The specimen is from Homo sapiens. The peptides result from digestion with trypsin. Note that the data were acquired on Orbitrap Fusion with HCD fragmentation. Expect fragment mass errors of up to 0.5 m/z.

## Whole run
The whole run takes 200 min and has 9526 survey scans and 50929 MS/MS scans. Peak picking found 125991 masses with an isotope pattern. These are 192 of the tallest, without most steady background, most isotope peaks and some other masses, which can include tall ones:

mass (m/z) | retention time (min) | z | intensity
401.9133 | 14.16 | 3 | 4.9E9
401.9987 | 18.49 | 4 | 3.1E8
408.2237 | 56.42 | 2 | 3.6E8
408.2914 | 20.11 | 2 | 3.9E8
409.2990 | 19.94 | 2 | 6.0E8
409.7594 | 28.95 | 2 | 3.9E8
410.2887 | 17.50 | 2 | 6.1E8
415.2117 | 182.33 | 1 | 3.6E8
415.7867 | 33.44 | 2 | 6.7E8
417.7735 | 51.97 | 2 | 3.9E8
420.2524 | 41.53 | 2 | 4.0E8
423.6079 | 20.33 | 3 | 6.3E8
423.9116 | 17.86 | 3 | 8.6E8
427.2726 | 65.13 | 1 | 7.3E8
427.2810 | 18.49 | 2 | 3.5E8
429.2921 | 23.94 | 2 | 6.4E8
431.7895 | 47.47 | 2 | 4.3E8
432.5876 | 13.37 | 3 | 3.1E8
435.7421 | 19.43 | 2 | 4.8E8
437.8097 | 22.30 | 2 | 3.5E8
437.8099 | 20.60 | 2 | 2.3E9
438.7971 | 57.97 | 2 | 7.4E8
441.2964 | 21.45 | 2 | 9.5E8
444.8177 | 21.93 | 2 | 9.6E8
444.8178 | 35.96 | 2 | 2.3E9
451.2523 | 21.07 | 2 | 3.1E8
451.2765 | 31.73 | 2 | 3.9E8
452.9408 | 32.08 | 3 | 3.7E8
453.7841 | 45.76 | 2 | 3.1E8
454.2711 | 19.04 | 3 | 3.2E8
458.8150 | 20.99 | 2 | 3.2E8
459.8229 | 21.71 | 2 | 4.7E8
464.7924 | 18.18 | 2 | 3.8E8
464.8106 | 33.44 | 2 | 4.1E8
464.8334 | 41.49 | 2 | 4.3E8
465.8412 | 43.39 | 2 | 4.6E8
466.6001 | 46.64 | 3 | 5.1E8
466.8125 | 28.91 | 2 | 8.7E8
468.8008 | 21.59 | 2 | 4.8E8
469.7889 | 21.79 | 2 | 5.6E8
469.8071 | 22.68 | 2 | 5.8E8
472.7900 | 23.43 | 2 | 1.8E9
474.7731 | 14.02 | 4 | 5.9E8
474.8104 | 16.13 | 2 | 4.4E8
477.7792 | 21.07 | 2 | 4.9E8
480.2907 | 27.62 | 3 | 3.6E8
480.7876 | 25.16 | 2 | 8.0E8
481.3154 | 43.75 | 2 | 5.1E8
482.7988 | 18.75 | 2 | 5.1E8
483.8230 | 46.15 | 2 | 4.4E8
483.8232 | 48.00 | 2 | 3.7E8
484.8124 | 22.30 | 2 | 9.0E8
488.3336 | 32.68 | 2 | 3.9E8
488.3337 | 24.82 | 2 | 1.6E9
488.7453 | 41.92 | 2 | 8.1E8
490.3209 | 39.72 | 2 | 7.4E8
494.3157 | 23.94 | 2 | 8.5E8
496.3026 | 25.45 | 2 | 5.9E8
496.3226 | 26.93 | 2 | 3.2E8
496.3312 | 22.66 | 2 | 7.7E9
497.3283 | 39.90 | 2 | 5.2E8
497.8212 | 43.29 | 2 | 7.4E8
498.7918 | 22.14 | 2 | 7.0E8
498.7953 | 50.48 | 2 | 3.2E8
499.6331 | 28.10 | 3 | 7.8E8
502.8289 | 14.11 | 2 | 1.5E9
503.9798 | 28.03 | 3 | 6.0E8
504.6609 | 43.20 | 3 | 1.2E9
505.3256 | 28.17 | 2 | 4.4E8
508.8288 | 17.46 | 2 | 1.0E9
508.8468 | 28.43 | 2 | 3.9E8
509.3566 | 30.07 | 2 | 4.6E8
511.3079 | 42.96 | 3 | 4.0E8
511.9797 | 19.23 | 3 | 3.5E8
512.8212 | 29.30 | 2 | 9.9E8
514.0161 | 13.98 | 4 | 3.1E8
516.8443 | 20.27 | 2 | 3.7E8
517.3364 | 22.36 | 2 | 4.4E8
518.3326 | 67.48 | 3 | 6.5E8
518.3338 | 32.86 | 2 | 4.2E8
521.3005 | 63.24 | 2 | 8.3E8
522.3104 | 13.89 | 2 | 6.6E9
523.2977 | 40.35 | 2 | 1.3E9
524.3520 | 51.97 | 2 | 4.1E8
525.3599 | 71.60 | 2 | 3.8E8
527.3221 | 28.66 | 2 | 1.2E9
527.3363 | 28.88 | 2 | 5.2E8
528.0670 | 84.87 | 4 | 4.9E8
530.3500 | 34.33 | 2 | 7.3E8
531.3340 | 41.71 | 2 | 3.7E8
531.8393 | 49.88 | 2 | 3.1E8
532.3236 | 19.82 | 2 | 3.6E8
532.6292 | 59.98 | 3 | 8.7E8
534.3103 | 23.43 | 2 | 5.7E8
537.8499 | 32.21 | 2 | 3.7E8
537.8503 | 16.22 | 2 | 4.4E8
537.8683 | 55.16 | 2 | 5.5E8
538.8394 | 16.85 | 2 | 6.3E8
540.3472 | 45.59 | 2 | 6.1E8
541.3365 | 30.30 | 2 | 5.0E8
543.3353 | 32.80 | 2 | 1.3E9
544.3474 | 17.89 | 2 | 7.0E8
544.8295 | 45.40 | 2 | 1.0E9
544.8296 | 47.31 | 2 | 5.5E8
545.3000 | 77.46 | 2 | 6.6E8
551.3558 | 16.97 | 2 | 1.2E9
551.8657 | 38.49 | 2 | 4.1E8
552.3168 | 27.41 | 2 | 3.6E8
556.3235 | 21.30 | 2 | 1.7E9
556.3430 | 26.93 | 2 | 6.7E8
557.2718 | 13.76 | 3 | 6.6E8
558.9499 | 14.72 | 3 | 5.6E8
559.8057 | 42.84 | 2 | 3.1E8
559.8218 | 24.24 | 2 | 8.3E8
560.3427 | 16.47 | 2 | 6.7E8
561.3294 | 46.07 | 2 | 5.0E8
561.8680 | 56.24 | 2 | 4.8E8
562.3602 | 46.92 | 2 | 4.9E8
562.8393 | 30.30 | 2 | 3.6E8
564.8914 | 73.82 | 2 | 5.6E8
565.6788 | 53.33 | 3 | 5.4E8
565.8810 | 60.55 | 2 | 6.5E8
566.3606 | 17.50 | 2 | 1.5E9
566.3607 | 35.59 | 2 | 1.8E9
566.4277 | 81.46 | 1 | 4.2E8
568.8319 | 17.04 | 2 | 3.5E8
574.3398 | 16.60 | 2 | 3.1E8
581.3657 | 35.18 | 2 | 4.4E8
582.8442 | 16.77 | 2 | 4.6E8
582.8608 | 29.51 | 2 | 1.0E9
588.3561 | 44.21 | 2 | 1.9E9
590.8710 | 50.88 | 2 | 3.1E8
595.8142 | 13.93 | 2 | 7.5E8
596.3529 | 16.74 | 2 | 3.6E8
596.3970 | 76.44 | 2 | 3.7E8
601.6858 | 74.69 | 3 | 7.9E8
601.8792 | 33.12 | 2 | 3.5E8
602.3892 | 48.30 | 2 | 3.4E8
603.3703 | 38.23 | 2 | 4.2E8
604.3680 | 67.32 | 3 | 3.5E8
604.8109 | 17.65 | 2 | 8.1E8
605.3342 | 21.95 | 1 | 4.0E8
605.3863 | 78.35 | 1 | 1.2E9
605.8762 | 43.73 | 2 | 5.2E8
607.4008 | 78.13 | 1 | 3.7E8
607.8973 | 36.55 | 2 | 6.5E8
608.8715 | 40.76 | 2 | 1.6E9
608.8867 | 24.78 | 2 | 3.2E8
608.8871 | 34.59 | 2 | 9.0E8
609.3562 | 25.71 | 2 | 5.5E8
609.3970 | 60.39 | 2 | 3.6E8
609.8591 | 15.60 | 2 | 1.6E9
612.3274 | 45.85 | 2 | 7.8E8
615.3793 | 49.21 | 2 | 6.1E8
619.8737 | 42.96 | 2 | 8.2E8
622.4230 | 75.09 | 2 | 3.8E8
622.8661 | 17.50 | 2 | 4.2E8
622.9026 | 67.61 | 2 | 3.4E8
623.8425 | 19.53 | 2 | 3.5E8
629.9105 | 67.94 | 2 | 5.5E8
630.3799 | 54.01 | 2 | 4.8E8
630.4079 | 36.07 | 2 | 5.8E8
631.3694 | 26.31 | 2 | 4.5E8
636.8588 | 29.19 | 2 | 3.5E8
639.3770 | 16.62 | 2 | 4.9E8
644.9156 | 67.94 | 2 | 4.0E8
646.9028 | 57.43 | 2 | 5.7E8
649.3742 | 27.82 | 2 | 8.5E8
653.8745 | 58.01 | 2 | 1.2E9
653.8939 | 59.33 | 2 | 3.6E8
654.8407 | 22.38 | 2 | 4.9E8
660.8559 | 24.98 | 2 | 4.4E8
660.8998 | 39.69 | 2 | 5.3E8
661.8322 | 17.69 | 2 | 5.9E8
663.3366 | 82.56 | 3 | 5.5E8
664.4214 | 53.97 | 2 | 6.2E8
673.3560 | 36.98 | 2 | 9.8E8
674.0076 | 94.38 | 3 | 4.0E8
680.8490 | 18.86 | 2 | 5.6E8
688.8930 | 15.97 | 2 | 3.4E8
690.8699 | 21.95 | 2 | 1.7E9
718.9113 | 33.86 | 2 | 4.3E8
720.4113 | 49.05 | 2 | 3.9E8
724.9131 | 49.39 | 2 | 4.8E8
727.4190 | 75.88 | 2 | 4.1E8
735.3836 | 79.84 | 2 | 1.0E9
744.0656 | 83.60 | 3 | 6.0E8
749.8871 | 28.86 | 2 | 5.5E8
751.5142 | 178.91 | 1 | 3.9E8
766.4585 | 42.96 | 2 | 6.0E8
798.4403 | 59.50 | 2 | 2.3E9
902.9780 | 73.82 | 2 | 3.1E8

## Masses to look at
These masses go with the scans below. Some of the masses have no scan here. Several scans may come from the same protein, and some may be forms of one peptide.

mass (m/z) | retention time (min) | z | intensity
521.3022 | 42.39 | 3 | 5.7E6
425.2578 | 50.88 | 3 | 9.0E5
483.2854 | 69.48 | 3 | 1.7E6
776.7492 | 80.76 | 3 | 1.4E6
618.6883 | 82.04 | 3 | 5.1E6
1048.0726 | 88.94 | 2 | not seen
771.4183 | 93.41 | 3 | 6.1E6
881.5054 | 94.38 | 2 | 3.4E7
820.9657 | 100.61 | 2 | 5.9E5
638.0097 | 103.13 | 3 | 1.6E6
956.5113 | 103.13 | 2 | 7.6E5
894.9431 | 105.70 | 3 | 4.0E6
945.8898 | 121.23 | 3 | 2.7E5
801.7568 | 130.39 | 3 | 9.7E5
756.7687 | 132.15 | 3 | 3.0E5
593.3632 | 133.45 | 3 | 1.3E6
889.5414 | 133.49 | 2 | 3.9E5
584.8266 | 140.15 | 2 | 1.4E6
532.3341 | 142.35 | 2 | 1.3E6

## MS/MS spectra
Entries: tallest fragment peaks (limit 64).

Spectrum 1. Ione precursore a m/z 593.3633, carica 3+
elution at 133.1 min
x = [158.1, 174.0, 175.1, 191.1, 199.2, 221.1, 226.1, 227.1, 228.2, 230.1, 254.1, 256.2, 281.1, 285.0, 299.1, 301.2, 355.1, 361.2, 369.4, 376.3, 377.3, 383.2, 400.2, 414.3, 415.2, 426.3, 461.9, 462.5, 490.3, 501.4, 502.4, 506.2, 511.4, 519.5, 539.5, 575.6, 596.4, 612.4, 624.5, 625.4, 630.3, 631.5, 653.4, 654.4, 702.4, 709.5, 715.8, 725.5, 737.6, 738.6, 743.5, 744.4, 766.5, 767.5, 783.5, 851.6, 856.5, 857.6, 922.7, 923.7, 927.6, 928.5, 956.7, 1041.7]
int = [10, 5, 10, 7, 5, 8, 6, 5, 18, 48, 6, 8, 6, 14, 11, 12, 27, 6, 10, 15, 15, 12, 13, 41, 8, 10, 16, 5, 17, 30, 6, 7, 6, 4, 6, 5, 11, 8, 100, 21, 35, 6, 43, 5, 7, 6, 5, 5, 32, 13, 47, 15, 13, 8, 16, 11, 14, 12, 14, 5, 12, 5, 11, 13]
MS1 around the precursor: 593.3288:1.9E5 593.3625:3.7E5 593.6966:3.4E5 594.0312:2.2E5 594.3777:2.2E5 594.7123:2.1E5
Ranking:
1. (tmt)-ALPILNALLETPQR | very strong
From: Probable ATP-dependent RNA helicase DDX47 (DDX47, Q9H0S4)
Peak labels: 158.1 y1-NH3, 175.1 y1, 301.2 b1, 369.4 b5 2+, 383.2 y3-NH3, 400.2 y3, 414.3 b2, 415.2 b2 iso1, 426.3 b6 2+, 461.9 b7 2+, 501.4 y4, 502.4 y4 iso1, 511.4 b3, 596.4 a4, 612.4 y5-H2O, 624.5 b4, 625.4 b4 iso1, 630.3 y5, 631.5 y5 iso1, 725.5 y6-H2O, 737.6 b5, 743.5 y6, 744.4 y6 iso1, 851.6 b6, 856.5 y7, 922.7 b7, 923.7 b7 iso1, 927.6 y8, 928.5 y8 iso1, 1041.7 y9

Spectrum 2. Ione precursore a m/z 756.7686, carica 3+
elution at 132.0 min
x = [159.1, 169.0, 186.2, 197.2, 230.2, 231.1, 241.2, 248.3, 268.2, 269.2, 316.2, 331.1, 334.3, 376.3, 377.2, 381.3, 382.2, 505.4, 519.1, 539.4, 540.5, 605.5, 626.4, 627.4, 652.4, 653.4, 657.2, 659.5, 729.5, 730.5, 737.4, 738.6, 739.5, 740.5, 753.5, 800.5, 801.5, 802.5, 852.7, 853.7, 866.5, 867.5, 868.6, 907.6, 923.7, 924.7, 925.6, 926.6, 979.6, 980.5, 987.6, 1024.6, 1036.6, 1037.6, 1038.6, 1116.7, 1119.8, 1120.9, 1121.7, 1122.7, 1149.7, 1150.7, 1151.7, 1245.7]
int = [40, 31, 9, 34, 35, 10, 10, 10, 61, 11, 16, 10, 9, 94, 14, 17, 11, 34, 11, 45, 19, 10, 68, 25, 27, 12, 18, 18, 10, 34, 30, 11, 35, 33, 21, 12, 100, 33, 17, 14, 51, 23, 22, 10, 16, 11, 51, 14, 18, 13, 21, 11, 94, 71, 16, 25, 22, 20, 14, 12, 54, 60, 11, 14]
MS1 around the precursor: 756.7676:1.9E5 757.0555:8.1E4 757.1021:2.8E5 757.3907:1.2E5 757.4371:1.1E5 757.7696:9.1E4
Ranking:
1. (tmt)-TQYDEIGIPVALLSYK(tmt) | very strong
From: Signal peptide peptidase-like 2B (SPPL2B, Q8TCT7)
Peak labels: 376.3 y1, 377.2 y1 iso1, 539.4 y2, 540.5 y2 iso1, 626.4 y3, 627.4 y3 iso1, 737.4 b4, 738.6 b4 iso1, 739.5 y4, 852.7 y5, 866.5 b5, 867.5 b5 iso1, 923.7 y6, 924.7 y6 iso1, 979.6 b6, 980.5 b6 iso1, 1036.6 b7, 1037.6 b7 iso1, 1119.8 y8, 1120.9 y8 iso1, 1149.7 b8

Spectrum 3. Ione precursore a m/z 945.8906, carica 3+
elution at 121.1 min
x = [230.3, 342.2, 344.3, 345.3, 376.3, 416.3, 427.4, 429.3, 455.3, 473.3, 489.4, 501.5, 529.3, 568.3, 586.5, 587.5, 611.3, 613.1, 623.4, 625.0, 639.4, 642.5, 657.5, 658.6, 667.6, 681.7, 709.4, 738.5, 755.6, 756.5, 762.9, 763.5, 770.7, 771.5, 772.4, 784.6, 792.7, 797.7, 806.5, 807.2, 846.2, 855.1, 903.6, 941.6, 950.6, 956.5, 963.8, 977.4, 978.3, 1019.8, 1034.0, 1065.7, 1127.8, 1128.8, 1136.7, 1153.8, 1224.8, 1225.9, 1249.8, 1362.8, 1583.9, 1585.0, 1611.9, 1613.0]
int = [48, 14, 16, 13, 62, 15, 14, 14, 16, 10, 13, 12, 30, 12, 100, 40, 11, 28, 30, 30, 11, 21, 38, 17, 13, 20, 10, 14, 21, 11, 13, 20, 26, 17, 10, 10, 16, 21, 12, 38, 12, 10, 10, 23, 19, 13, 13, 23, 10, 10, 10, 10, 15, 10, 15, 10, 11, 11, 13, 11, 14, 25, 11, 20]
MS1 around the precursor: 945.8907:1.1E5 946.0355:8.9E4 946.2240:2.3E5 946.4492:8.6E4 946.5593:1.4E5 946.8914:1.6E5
Ranking:
1. (tmt)-NPERPSPIQLYSPPFILAPIK(tmt) | very strong
From: Mediator of RNA polymerase II transcription subunit 13-like (MED13L, Q71F56)
Peak labels: 344.3 b1, 376.3 y1, 489.4 y2, 586.5 y3, 587.5 y3 iso1, 613.1 y9 2+, 625.0 b9 2+, 639.4 y4-H2O, 657.5 y4, 658.6 y4 iso1, 681.7 b10 2+, 709.4 b4-NH3, 762.9 b11 2+, 770.7 y5, 797.7 b12-H2O 2+, 806.5 b12 2+ or b5-NH3, 846.2 b13-H2O 2+, 855.1 b13 2+, 903.6 b14 2+, 963.8 y15 2+, 977.4 b15 2+, 1034.0 b16 2+, 1127.8 y8, 1128.8 y8 iso1, 1224.8 y9, 1225.9 y9 iso1, 1611.9 b12

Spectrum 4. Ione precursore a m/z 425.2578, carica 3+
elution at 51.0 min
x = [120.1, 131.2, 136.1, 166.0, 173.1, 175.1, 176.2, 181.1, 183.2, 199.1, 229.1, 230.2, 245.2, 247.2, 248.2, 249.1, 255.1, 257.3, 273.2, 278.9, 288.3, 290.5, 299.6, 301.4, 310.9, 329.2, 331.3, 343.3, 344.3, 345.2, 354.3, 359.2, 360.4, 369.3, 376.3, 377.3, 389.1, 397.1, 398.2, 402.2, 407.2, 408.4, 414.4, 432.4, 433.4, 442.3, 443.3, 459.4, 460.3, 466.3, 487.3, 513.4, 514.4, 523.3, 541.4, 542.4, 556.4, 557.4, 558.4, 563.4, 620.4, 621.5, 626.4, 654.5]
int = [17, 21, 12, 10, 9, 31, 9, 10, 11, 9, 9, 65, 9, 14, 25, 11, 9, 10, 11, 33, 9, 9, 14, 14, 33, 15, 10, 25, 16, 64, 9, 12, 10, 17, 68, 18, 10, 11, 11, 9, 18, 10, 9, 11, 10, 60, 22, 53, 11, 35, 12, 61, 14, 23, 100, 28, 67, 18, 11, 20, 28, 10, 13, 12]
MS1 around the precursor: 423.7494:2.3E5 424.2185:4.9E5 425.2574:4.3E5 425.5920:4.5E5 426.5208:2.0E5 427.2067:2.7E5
Ranking:
1. (tmt)-DPVLPM(ox)K(tmt) | strong
From: Sister chromatid cohesion protein PDS5 homolog A (PDS5A, Q29RF7)
Peak labels: 310.9 y3 2+, 345.2 b1, 376.3 y1, 377.3 y1 iso1, 442.3 b2, 443.3 b2 iso1, 513.4 a3, 523.3 y2, 541.4 b3, 542.4 b3 iso1, 620.4 y3, 621.5 y3 iso1, 654.5 b4

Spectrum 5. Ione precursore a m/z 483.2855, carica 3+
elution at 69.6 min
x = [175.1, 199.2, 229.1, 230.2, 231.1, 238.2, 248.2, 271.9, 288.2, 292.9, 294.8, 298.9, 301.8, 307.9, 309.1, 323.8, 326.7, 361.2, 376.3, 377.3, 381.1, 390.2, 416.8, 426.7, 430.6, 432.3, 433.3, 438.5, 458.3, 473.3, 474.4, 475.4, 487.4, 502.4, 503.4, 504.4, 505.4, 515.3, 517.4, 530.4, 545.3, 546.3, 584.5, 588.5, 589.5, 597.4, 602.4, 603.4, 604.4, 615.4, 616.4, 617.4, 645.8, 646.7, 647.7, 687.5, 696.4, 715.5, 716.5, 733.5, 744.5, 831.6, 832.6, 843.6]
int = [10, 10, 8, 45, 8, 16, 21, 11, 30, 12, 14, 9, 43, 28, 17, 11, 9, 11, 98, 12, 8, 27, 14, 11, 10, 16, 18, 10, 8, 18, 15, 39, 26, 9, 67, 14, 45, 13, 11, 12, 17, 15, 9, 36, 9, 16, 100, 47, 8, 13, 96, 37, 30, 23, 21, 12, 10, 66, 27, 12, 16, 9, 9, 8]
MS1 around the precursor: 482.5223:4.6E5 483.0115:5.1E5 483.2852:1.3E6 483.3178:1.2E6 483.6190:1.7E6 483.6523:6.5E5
Ranking:
1. (tmt)-C(cam)IIVMPEK(tmt) | very strong
From: Cystathionine beta-synthase (CBS, P35520)
Peak labels: 301.8 y3 2+, 376.3 y1, 377.3 y1 iso1, 390.2 b1, 416.8 y5 2+, 473.3 y6 2+, 475.4 a2, 503.4 b2, 504.4 b2 iso1, 505.4 y2, 584.5 y3-H2O, 588.5 a3, 602.4 y3, 603.4 y3 iso1, 616.4 b3, 617.4 b3 iso1, 715.5 b4, 716.5 b4 iso1, 733.5 y4, 832.6 y5

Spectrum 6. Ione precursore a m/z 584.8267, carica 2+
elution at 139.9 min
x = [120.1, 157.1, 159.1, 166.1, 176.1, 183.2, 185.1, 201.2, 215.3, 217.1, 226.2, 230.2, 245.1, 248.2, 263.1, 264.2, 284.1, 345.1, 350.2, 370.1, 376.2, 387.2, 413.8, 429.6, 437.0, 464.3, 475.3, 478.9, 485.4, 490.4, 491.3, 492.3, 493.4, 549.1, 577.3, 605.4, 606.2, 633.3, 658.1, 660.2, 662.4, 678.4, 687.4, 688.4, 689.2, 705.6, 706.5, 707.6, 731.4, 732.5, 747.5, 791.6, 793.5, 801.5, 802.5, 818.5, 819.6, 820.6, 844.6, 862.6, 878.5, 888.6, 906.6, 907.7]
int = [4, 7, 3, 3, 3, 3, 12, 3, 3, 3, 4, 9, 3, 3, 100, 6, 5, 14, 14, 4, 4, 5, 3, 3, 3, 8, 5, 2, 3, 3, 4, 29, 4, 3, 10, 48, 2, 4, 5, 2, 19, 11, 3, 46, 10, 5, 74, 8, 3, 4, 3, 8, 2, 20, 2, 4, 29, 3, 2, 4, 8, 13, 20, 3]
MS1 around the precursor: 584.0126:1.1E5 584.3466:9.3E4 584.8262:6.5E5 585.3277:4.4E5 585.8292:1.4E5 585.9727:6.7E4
Ranking:
1. (tmt)-DFLTISPF | very strong
From: Mediator of RNA polymerase II transcription subunit 13-like (MED13L, Q71F56)
Peak labels: 120.1 imm(F), 166.1 y1, 263.1 y2, 345.1 b1, 350.2 y3, 464.3 a2, 492.3 b2, 493.4 b2 iso1, 577.3 a3, 605.4 b3, 678.4 a4, 688.4 b4-H2O, 706.5 b4, 707.6 b4 iso1, 791.6 a5, 801.5 b5-H2O, 802.5 b5-H2O iso1, 819.6 b5, 820.6 b5 iso1, 878.5 a6, 888.6 b6-H2O, 906.6 b6, 907.7 b6 iso1

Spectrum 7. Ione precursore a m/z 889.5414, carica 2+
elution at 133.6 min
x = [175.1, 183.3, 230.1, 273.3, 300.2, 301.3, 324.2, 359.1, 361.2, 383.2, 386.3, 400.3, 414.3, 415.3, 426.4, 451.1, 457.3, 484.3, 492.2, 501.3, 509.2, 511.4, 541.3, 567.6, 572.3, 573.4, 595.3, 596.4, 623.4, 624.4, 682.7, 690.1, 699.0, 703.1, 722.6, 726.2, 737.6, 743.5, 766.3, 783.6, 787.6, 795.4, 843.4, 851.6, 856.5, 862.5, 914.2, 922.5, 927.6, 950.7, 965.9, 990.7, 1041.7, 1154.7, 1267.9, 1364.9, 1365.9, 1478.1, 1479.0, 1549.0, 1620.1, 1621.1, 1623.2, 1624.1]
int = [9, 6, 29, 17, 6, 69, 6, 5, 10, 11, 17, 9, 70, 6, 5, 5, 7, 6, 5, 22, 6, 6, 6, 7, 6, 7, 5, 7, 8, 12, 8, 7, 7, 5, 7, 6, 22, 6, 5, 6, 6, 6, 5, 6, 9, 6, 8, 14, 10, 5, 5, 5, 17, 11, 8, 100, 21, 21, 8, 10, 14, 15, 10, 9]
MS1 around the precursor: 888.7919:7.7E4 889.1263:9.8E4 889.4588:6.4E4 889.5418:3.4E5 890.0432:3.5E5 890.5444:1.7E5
Same neutral mass as scan 1, at another charge. The peaks in common include that scan's b7, y1, y3, y4, y6, y7, y8 and y9.
Ranking:
1. (tmt)-ALPILNALLETPQR | very strong
From: Probable ATP-dependent RNA helicase DDX47 (DDX47, Q9H0S4)
Peak labels: 175.1 y1, 273.3 a1, 301.3 b1, 383.2 y3-NH3, 386.3 a2, 400.3 y3, 414.3 b2, 415.3 b2 iso1, 484.3 y4-NH3, 501.3 y4, 511.4 b3, 596.4 a4, 624.4 b4, 737.6 b5, 743.5 y6, 851.6 b6, 856.5 y7, 922.5 b7, 927.6 y8, 1041.7 y9, 1154.7 y10, 1267.9 y11, 1364.9 y12, 1365.9 y12 iso1, 1478.1 y13, 1479.0 y13 iso1

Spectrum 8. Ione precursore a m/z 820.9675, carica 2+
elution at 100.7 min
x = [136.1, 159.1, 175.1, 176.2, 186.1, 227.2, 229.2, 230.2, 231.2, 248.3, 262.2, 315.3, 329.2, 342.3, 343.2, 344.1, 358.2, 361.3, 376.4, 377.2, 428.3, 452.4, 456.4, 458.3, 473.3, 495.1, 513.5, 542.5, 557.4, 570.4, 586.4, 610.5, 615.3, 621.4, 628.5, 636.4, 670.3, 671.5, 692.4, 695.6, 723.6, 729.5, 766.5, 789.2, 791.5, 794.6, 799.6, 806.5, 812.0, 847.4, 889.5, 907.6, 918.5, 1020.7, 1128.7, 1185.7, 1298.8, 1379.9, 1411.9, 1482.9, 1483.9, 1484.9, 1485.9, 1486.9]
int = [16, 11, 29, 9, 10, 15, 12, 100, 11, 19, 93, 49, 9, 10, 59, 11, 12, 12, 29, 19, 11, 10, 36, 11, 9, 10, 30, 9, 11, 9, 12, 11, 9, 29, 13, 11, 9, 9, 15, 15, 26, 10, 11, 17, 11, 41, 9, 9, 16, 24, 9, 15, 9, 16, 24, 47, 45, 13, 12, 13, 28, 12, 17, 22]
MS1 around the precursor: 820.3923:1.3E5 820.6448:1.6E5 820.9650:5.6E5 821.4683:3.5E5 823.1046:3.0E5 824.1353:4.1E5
Ranking:
1. (tmt)-ILGPLAPEMIDSR | very strong
From: CDK5 regulatory subunit-associated protein 2 (CDK5RAP2, Q96SN8)
Peak labels: 175.1 y1, 262.2 y2, 315.3 a1, 343.2 b1, 377.2 y3, 456.4 b2, 473.3 y4-NH3, 513.5 b3, 610.5 b4, 621.4 y5, 695.6 a5, 723.6 b5, 794.6 b6, 812.0 p-H2O 2+, 847.4 y7, 918.5 y8, 1020.7 b8, 1128.7 y10, 1185.7 y11, 1298.8 y12, 1379.9 b11

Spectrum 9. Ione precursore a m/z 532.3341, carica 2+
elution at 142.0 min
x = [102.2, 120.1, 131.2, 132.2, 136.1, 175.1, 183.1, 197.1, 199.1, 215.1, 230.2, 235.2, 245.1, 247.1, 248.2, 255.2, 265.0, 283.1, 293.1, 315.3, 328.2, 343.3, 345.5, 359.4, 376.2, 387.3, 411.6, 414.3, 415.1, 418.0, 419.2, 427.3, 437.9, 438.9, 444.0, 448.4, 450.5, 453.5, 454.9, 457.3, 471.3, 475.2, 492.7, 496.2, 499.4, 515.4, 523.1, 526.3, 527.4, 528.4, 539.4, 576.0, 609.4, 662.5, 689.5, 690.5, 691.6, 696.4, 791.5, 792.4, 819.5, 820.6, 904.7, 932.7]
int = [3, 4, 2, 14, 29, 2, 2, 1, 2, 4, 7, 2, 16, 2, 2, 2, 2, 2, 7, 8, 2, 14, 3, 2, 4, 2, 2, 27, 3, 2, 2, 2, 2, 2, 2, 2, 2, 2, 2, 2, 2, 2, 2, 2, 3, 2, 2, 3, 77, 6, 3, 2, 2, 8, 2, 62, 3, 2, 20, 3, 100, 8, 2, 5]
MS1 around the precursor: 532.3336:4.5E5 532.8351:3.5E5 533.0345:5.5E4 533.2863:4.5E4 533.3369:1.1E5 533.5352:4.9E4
Ranking:
1. (tmt)-IAIYELL | very strong
From: Small ribosomal subunit protein eS10 (RPS10, P46783)
Peak labels: 132.2 y1, 136.1 imm(Y), 245.1 y2, 315.3 a1, 343.3 b1, 414.3 b2, 415.1 b2 iso1, 499.4 a3, 527.4 b3, 528.4 b3 iso1, 662.5 a4, 690.5 b4, 691.6 b4 iso1, 791.5 a5, 819.5 b5, 820.6 b5 iso1, 932.7 b6

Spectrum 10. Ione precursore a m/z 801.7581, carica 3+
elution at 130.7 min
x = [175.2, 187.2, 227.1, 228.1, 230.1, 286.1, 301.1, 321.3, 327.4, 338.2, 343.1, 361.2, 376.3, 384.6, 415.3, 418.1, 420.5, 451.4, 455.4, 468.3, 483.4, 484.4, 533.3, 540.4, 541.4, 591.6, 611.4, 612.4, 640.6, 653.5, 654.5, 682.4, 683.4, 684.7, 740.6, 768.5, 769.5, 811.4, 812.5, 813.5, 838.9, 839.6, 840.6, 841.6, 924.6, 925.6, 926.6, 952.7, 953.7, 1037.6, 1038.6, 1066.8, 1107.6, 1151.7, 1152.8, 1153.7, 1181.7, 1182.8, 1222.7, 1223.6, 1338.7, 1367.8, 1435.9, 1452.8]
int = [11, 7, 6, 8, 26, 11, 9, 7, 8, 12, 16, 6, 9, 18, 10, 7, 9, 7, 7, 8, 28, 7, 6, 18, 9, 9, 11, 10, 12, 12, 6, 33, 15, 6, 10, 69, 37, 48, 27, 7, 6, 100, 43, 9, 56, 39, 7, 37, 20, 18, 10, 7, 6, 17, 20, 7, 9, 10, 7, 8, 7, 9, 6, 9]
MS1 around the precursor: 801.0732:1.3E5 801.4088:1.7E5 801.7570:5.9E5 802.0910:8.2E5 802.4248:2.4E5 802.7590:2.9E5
Ranking:
1. (tmt)-PGVGLDAINDANLLEAC(cam)IYR | very strong
From: Farnesyl pyrophosphate synthase (FDPS, P14324)
Peak labels: 175.2 y1, 321.3 y2-NH3, 327.4 b1, 338.2 y2, 420.5 b7 2+, 451.4 y3, 455.4 a3, 483.4 b3, 484.4 b3 iso1, 540.4 b4, 541.4 b4 iso1, 591.6 b10 2+, 611.4 y4, 653.5 b5, 654.5 b5 iso1, 682.4 y5, 683.4 y5 iso1, 740.6 b13 2+, 768.5 b6, 769.5 b6 iso1, 811.4 y6, 812.5 y6 iso1, 839.6 b7, 840.6 b7 iso1, 924.6 y7, 925.6 y7 iso1, 952.7 b8, 953.7 b8 iso1, 1037.6 y8, 1038.6 y8 iso1, 1066.8 b9, 1151.7 y9, 1181.7 b10, 1222.7 y10

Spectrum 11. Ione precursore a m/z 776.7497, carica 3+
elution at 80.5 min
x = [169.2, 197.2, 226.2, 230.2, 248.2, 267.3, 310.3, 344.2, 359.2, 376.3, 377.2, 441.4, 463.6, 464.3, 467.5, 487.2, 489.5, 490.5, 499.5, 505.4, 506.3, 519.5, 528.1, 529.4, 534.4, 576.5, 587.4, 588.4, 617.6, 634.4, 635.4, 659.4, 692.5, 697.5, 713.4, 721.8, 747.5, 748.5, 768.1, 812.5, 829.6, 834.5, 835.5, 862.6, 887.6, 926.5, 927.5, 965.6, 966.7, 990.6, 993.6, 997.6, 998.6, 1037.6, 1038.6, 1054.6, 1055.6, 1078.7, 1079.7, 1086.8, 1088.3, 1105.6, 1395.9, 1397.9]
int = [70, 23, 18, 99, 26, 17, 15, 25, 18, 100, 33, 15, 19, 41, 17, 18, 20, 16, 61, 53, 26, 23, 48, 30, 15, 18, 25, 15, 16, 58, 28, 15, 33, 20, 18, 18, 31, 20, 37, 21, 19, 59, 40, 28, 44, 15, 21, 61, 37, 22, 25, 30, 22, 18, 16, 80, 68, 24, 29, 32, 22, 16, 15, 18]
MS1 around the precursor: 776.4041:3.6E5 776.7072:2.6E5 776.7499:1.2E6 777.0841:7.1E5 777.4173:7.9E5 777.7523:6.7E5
Ranking:
1. (tmt)-M(ox)SPPPGNAGPVIMSIEEK(tmt) | very strong
From: Polyadenylate-binding protein 2 (PABPN1, Q86U42) (or a close relative)
Peak labels: 359.2 y1-NH3, 376.3 y1, 464.3 b2, 499.5 b8 2+, 505.4 y2, 528.1 b9 2+, 576.5 b10 2+, 634.4 y3, 635.4 y3 iso1, 747.5 y4, 812.5 b6, 834.5 y5, 835.5 y5 iso1, 926.5 b7, 965.6 y6, 966.7 y6 iso1, 997.6 b8, 998.6 b8 iso1, 1037.6 b9-NH3, 1054.6 b9, 1055.6 b9 iso1, 1078.7 y7

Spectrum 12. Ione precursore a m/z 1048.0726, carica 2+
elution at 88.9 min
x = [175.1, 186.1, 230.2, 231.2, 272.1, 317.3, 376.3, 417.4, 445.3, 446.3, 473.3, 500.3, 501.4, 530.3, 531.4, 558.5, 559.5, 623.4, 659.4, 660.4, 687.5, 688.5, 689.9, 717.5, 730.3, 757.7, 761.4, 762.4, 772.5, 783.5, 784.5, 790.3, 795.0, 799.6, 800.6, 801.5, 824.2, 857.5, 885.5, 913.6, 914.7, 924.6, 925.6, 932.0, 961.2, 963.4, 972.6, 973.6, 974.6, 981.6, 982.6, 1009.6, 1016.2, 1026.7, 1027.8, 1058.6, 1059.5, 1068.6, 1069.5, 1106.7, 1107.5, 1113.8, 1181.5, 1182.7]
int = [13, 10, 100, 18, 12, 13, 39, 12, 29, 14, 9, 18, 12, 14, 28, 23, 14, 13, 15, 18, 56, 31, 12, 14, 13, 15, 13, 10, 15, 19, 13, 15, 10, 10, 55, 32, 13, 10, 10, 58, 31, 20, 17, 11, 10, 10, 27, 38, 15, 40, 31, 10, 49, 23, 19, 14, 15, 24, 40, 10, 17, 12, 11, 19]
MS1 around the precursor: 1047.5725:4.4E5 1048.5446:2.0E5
Ranking:
1. (tmt)-SQLELLISPTC(cam)SC(cam)K(tmt) via the M+1 peak | very strong
From: Sister chromatid cohesion protein PDS5 homolog A (PDS5A, Q29RF7)
Peak labels: 317.3 b1, 376.3 y1, 417.4 a2, 445.3 b2, 530.3 a3, 558.5 b3, 623.4 y3, 687.5 b4, 688.5 b4 iso1, 772.5 a5, 783.5 y4, 800.6 b5, 801.5 b5 iso1, 913.6 b6, 914.7 b6 iso1, 981.6 y6, 982.6 y6 iso1, 1026.7 b7, 1027.8 b7 iso1, 1068.6 y7, 1113.8 b8

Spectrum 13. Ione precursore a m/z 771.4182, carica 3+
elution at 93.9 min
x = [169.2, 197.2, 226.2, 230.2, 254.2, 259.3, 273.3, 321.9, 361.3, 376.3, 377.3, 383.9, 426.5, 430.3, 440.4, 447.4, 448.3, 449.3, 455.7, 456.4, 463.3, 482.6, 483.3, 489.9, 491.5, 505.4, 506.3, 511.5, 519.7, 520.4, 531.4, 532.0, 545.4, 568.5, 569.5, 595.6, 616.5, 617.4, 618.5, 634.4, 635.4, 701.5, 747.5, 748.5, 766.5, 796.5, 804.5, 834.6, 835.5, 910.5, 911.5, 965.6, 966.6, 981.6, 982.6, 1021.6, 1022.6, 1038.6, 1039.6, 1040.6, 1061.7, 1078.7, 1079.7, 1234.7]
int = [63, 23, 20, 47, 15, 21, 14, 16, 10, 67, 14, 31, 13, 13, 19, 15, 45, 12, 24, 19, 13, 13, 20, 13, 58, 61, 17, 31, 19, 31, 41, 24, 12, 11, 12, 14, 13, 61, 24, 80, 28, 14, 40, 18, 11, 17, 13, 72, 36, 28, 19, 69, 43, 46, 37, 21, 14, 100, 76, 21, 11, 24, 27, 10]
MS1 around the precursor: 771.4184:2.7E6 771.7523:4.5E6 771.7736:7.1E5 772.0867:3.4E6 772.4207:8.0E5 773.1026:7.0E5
Relative to scan 11, the neutral mass is about 15.99 Da lighter. Recurring here: scan 11's y1, y2, y3, y4, y5, y6 and y7. Shifted by that mass, divided by the ion's charge: that scan's b2 to 448.3, b6 to 796.5, b7 to 910.5, b8 to 981.6, b8 2+ to 491.5.
Ranking:
1. (tmt)-MSPPPGNAGPVIMSIEEK(tmt) | very strong
From: Polyadenylate-binding protein 2 (PABPN1, Q86U42) (or a close relative)
Peak labels: 361.3 b1, 376.3 y1, 377.3 y1 iso1, 430.3 b2-H2O, 448.3 b2, 449.3 b2 iso1, 483.3 y6 2+, 491.5 b8 2+, 505.4 y2, 506.3 y2 iso1, 519.7 b9 2+, 545.4 b3, 568.5 b10 2+, 616.5 y3-H2O, 617.4 y3-NH3 or b11 2+, 634.4 y3, 635.4 y3 iso1, 747.5 y4, 748.5 y4 iso1, 796.5 b6, 834.6 y5, 835.5 y5 iso1, 910.5 b7, 911.5 b7 iso1, 965.6 y6, 966.6 y6 iso1, 981.6 b8, 1021.6 b9-NH3, 1022.6 b9-NH3 iso1, 1038.6 b9, 1039.6 b9 iso1, 1078.7 y7, 1234.7 b11

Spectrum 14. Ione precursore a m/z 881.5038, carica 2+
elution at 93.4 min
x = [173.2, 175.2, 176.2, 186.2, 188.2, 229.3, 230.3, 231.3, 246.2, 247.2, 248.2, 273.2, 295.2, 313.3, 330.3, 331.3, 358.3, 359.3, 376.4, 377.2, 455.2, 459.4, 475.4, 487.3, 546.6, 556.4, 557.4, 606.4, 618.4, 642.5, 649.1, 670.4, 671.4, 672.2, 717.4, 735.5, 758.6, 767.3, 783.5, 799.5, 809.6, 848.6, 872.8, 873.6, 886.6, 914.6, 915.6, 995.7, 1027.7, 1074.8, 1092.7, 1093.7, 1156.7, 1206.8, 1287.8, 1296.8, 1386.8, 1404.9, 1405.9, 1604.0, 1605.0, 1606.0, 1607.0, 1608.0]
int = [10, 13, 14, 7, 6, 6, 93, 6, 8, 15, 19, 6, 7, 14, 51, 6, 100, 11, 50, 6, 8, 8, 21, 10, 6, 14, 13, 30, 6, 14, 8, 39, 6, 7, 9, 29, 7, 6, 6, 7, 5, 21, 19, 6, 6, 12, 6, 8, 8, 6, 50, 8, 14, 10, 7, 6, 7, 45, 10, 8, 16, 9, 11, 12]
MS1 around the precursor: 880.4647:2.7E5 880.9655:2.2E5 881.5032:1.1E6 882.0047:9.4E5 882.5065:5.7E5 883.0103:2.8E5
Ranking:
1. (tmt)-QPTNPFLEMVK(tmt) | very strong
From: Sister chromatid cohesion protein PDS5 homolog A (PDS5A, Q29RF7)
Peak labels: 330.3 a1, 358.3 b1, 359.3 b1 iso1, 376.4 y1, 377.2 y1 iso1, 455.2 b2, 475.4 y2, 556.4 b3, 606.4 y3, 642.5 a4, 670.4 b4, 671.4 b4 iso1, 717.4 y4-H2O, 735.5 y4, 848.6 y5, 872.8 p-H2O 2+, 886.6 a6, 914.6 b6, 915.6 b6 iso1, 995.7 y6, 1027.7 b7, 1074.8 y7-H2O, 1092.7 y7, 1093.7 y7 iso1, 1156.7 b8, 1206.8 y8, 1287.8 b9, 1404.9 y10, 1405.9 y10 iso1

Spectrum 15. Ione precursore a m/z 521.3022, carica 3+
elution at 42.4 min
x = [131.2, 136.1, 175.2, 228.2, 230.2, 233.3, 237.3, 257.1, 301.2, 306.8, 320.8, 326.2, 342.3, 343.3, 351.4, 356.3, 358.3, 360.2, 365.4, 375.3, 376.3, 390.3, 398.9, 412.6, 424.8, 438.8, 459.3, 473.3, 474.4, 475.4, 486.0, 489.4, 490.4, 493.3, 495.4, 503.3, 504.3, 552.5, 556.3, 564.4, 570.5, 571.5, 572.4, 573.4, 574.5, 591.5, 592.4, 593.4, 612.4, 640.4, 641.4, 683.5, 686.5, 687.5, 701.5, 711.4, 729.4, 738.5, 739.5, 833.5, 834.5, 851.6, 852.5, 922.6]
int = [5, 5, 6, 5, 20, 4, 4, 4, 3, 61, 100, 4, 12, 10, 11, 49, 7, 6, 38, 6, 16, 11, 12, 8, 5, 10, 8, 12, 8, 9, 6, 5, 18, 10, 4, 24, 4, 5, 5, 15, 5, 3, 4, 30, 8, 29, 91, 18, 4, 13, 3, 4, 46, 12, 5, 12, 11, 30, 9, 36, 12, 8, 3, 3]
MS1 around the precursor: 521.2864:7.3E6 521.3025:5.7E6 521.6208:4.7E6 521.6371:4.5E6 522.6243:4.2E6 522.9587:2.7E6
Ranking:
1. (tmt)-C(cam)IHAIFTNK(tmt) | very strong
From: Sister chromatid cohesion protein PDS5 homolog A (PDS5A, Q29RF7)
Peak labels: 320.8 b3 2+, 356.3 b4 2+, 358.3 y1-H2O, 376.3 y1, 390.3 b1, 473.3 y2-NH3, 475.4 a2, 490.4 y2, 503.3 b2, 504.3 b2 iso1, 573.4 y3-H2O, 591.5 y3, 612.4 a3, 640.4 b3, 641.4 b3 iso1, 711.4 b4, 738.5 y4, 739.5 y4 iso1, 851.6 y5, 852.5 y5 iso1, 922.6 y6

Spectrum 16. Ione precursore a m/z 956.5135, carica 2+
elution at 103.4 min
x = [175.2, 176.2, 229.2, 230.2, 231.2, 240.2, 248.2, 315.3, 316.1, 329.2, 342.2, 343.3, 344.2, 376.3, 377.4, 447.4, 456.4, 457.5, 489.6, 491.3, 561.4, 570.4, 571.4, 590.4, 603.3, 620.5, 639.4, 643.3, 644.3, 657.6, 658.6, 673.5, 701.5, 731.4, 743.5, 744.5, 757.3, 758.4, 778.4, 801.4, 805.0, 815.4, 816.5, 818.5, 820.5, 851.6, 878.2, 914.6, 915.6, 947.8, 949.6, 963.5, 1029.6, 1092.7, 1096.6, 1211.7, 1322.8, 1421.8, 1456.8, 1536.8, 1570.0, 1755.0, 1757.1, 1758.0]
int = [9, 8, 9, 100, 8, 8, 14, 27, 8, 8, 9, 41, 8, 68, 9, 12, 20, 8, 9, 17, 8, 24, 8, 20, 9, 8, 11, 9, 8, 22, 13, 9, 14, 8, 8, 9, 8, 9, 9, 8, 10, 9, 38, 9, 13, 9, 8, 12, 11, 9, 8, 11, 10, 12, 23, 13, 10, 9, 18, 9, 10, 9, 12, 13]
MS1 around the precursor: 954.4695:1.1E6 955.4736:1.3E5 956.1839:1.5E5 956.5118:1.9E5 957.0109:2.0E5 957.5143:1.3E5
Ranking:
1. (tmt)-ILNMDFETEVDK(tmt) | very strong
From: Probable ATP-dependent RNA helicase DDX47 (DDX47, Q9H0S4)
Peak labels: 315.3 a1, 343.3 b1, 376.3 y1, 377.4 y1 iso1, 456.4 b2, 457.5 b2 iso1, 491.3 y2, 570.4 b3, 571.4 b3 iso1, 590.4 y3, 673.5 a4, 701.5 b4, 816.5 b5, 820.5 y5, 947.8 p-H2O 2+, 949.6 y6, 963.5 b6, 1092.7 b7, 1096.6 y7, 1211.7 y8, 1322.8 b9, 1421.8 b10, 1456.8 y10, 1536.8 b11, 1570.0 y11

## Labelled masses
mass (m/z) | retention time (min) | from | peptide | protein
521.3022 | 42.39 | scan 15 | (tmt)-C(cam)IHAIFTNK(tmt) | PDS5A
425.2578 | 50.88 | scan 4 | (tmt)-DPVLPM(ox)K(tmt) | PDS5A
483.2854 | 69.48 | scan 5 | (tmt)-C(cam)IIVMPEK(tmt) | CBS
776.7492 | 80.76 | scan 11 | (tmt)-M(ox)SPPPGNAGPVIMSIEEK(tmt) | PABPN1 (or a close relative)
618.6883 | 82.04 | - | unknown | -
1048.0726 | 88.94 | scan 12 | (tmt)-SQLELLISPTC(cam)SC(cam)K(tmt) via the M+1 peak | PDS5A
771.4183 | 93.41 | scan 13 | (tmt)-MSPPPGNAGPVIMSIEEK(tmt) | PABPN1 (or a close relative)
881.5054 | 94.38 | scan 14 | (tmt)-QPTNPFLEMVK(tmt) | PDS5A
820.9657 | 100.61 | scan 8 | (tmt)-ILGPLAPEMIDSR | CDK5RAP2
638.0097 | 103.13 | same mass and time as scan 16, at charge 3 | (tmt)-ILNMDFETEVDK(tmt) | DDX47
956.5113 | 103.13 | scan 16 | (tmt)-ILNMDFETEVDK(tmt) | DDX47
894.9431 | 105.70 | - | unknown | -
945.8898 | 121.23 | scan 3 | (tmt)-NPERPSPIQLYSPPFILAPIK(tmt) | MED13L
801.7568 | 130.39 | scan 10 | (tmt)-PGVGLDAINDANLLEAC(cam)IYR | FDPS
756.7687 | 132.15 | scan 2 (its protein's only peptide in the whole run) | (tmt)-TQYDEIGIPVALLSYK(tmt) | SPPL2B (rests on one peptide)
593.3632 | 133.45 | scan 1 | (tmt)-ALPILNALLETPQR | DDX47
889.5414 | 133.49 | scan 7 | (tmt)-ALPILNALLETPQR | DDX47
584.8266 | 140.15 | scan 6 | (tmt)-DFLTISPF | MED13L
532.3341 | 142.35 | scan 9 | (tmt)-IAIYELL | RPS10

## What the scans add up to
- Scans 1, 7 and 16: 2 peptides of Probable ATP-dependent RNA helicase DDX47 (DDX47, Q9H0S4). These scans cover residues 79-92 and 179-190 of its 455 residues.
- Scans 3 and 6: 2 peptides of Mediator of RNA polymerase II transcription subunit 13-like (MED13L, Q71F56). These scans cover residues 1392-1399 and 1786-1806 of its 2210 residues.
- Scans 4, 12, 14 and 15: 4 peptides of Sister chromatid cohesion protein PDS5 homolog A (PDS5A, Q29RF7). These scans cover residues 571-584, 602-612, 742-750 and 1100-1106 of its 1337 residues.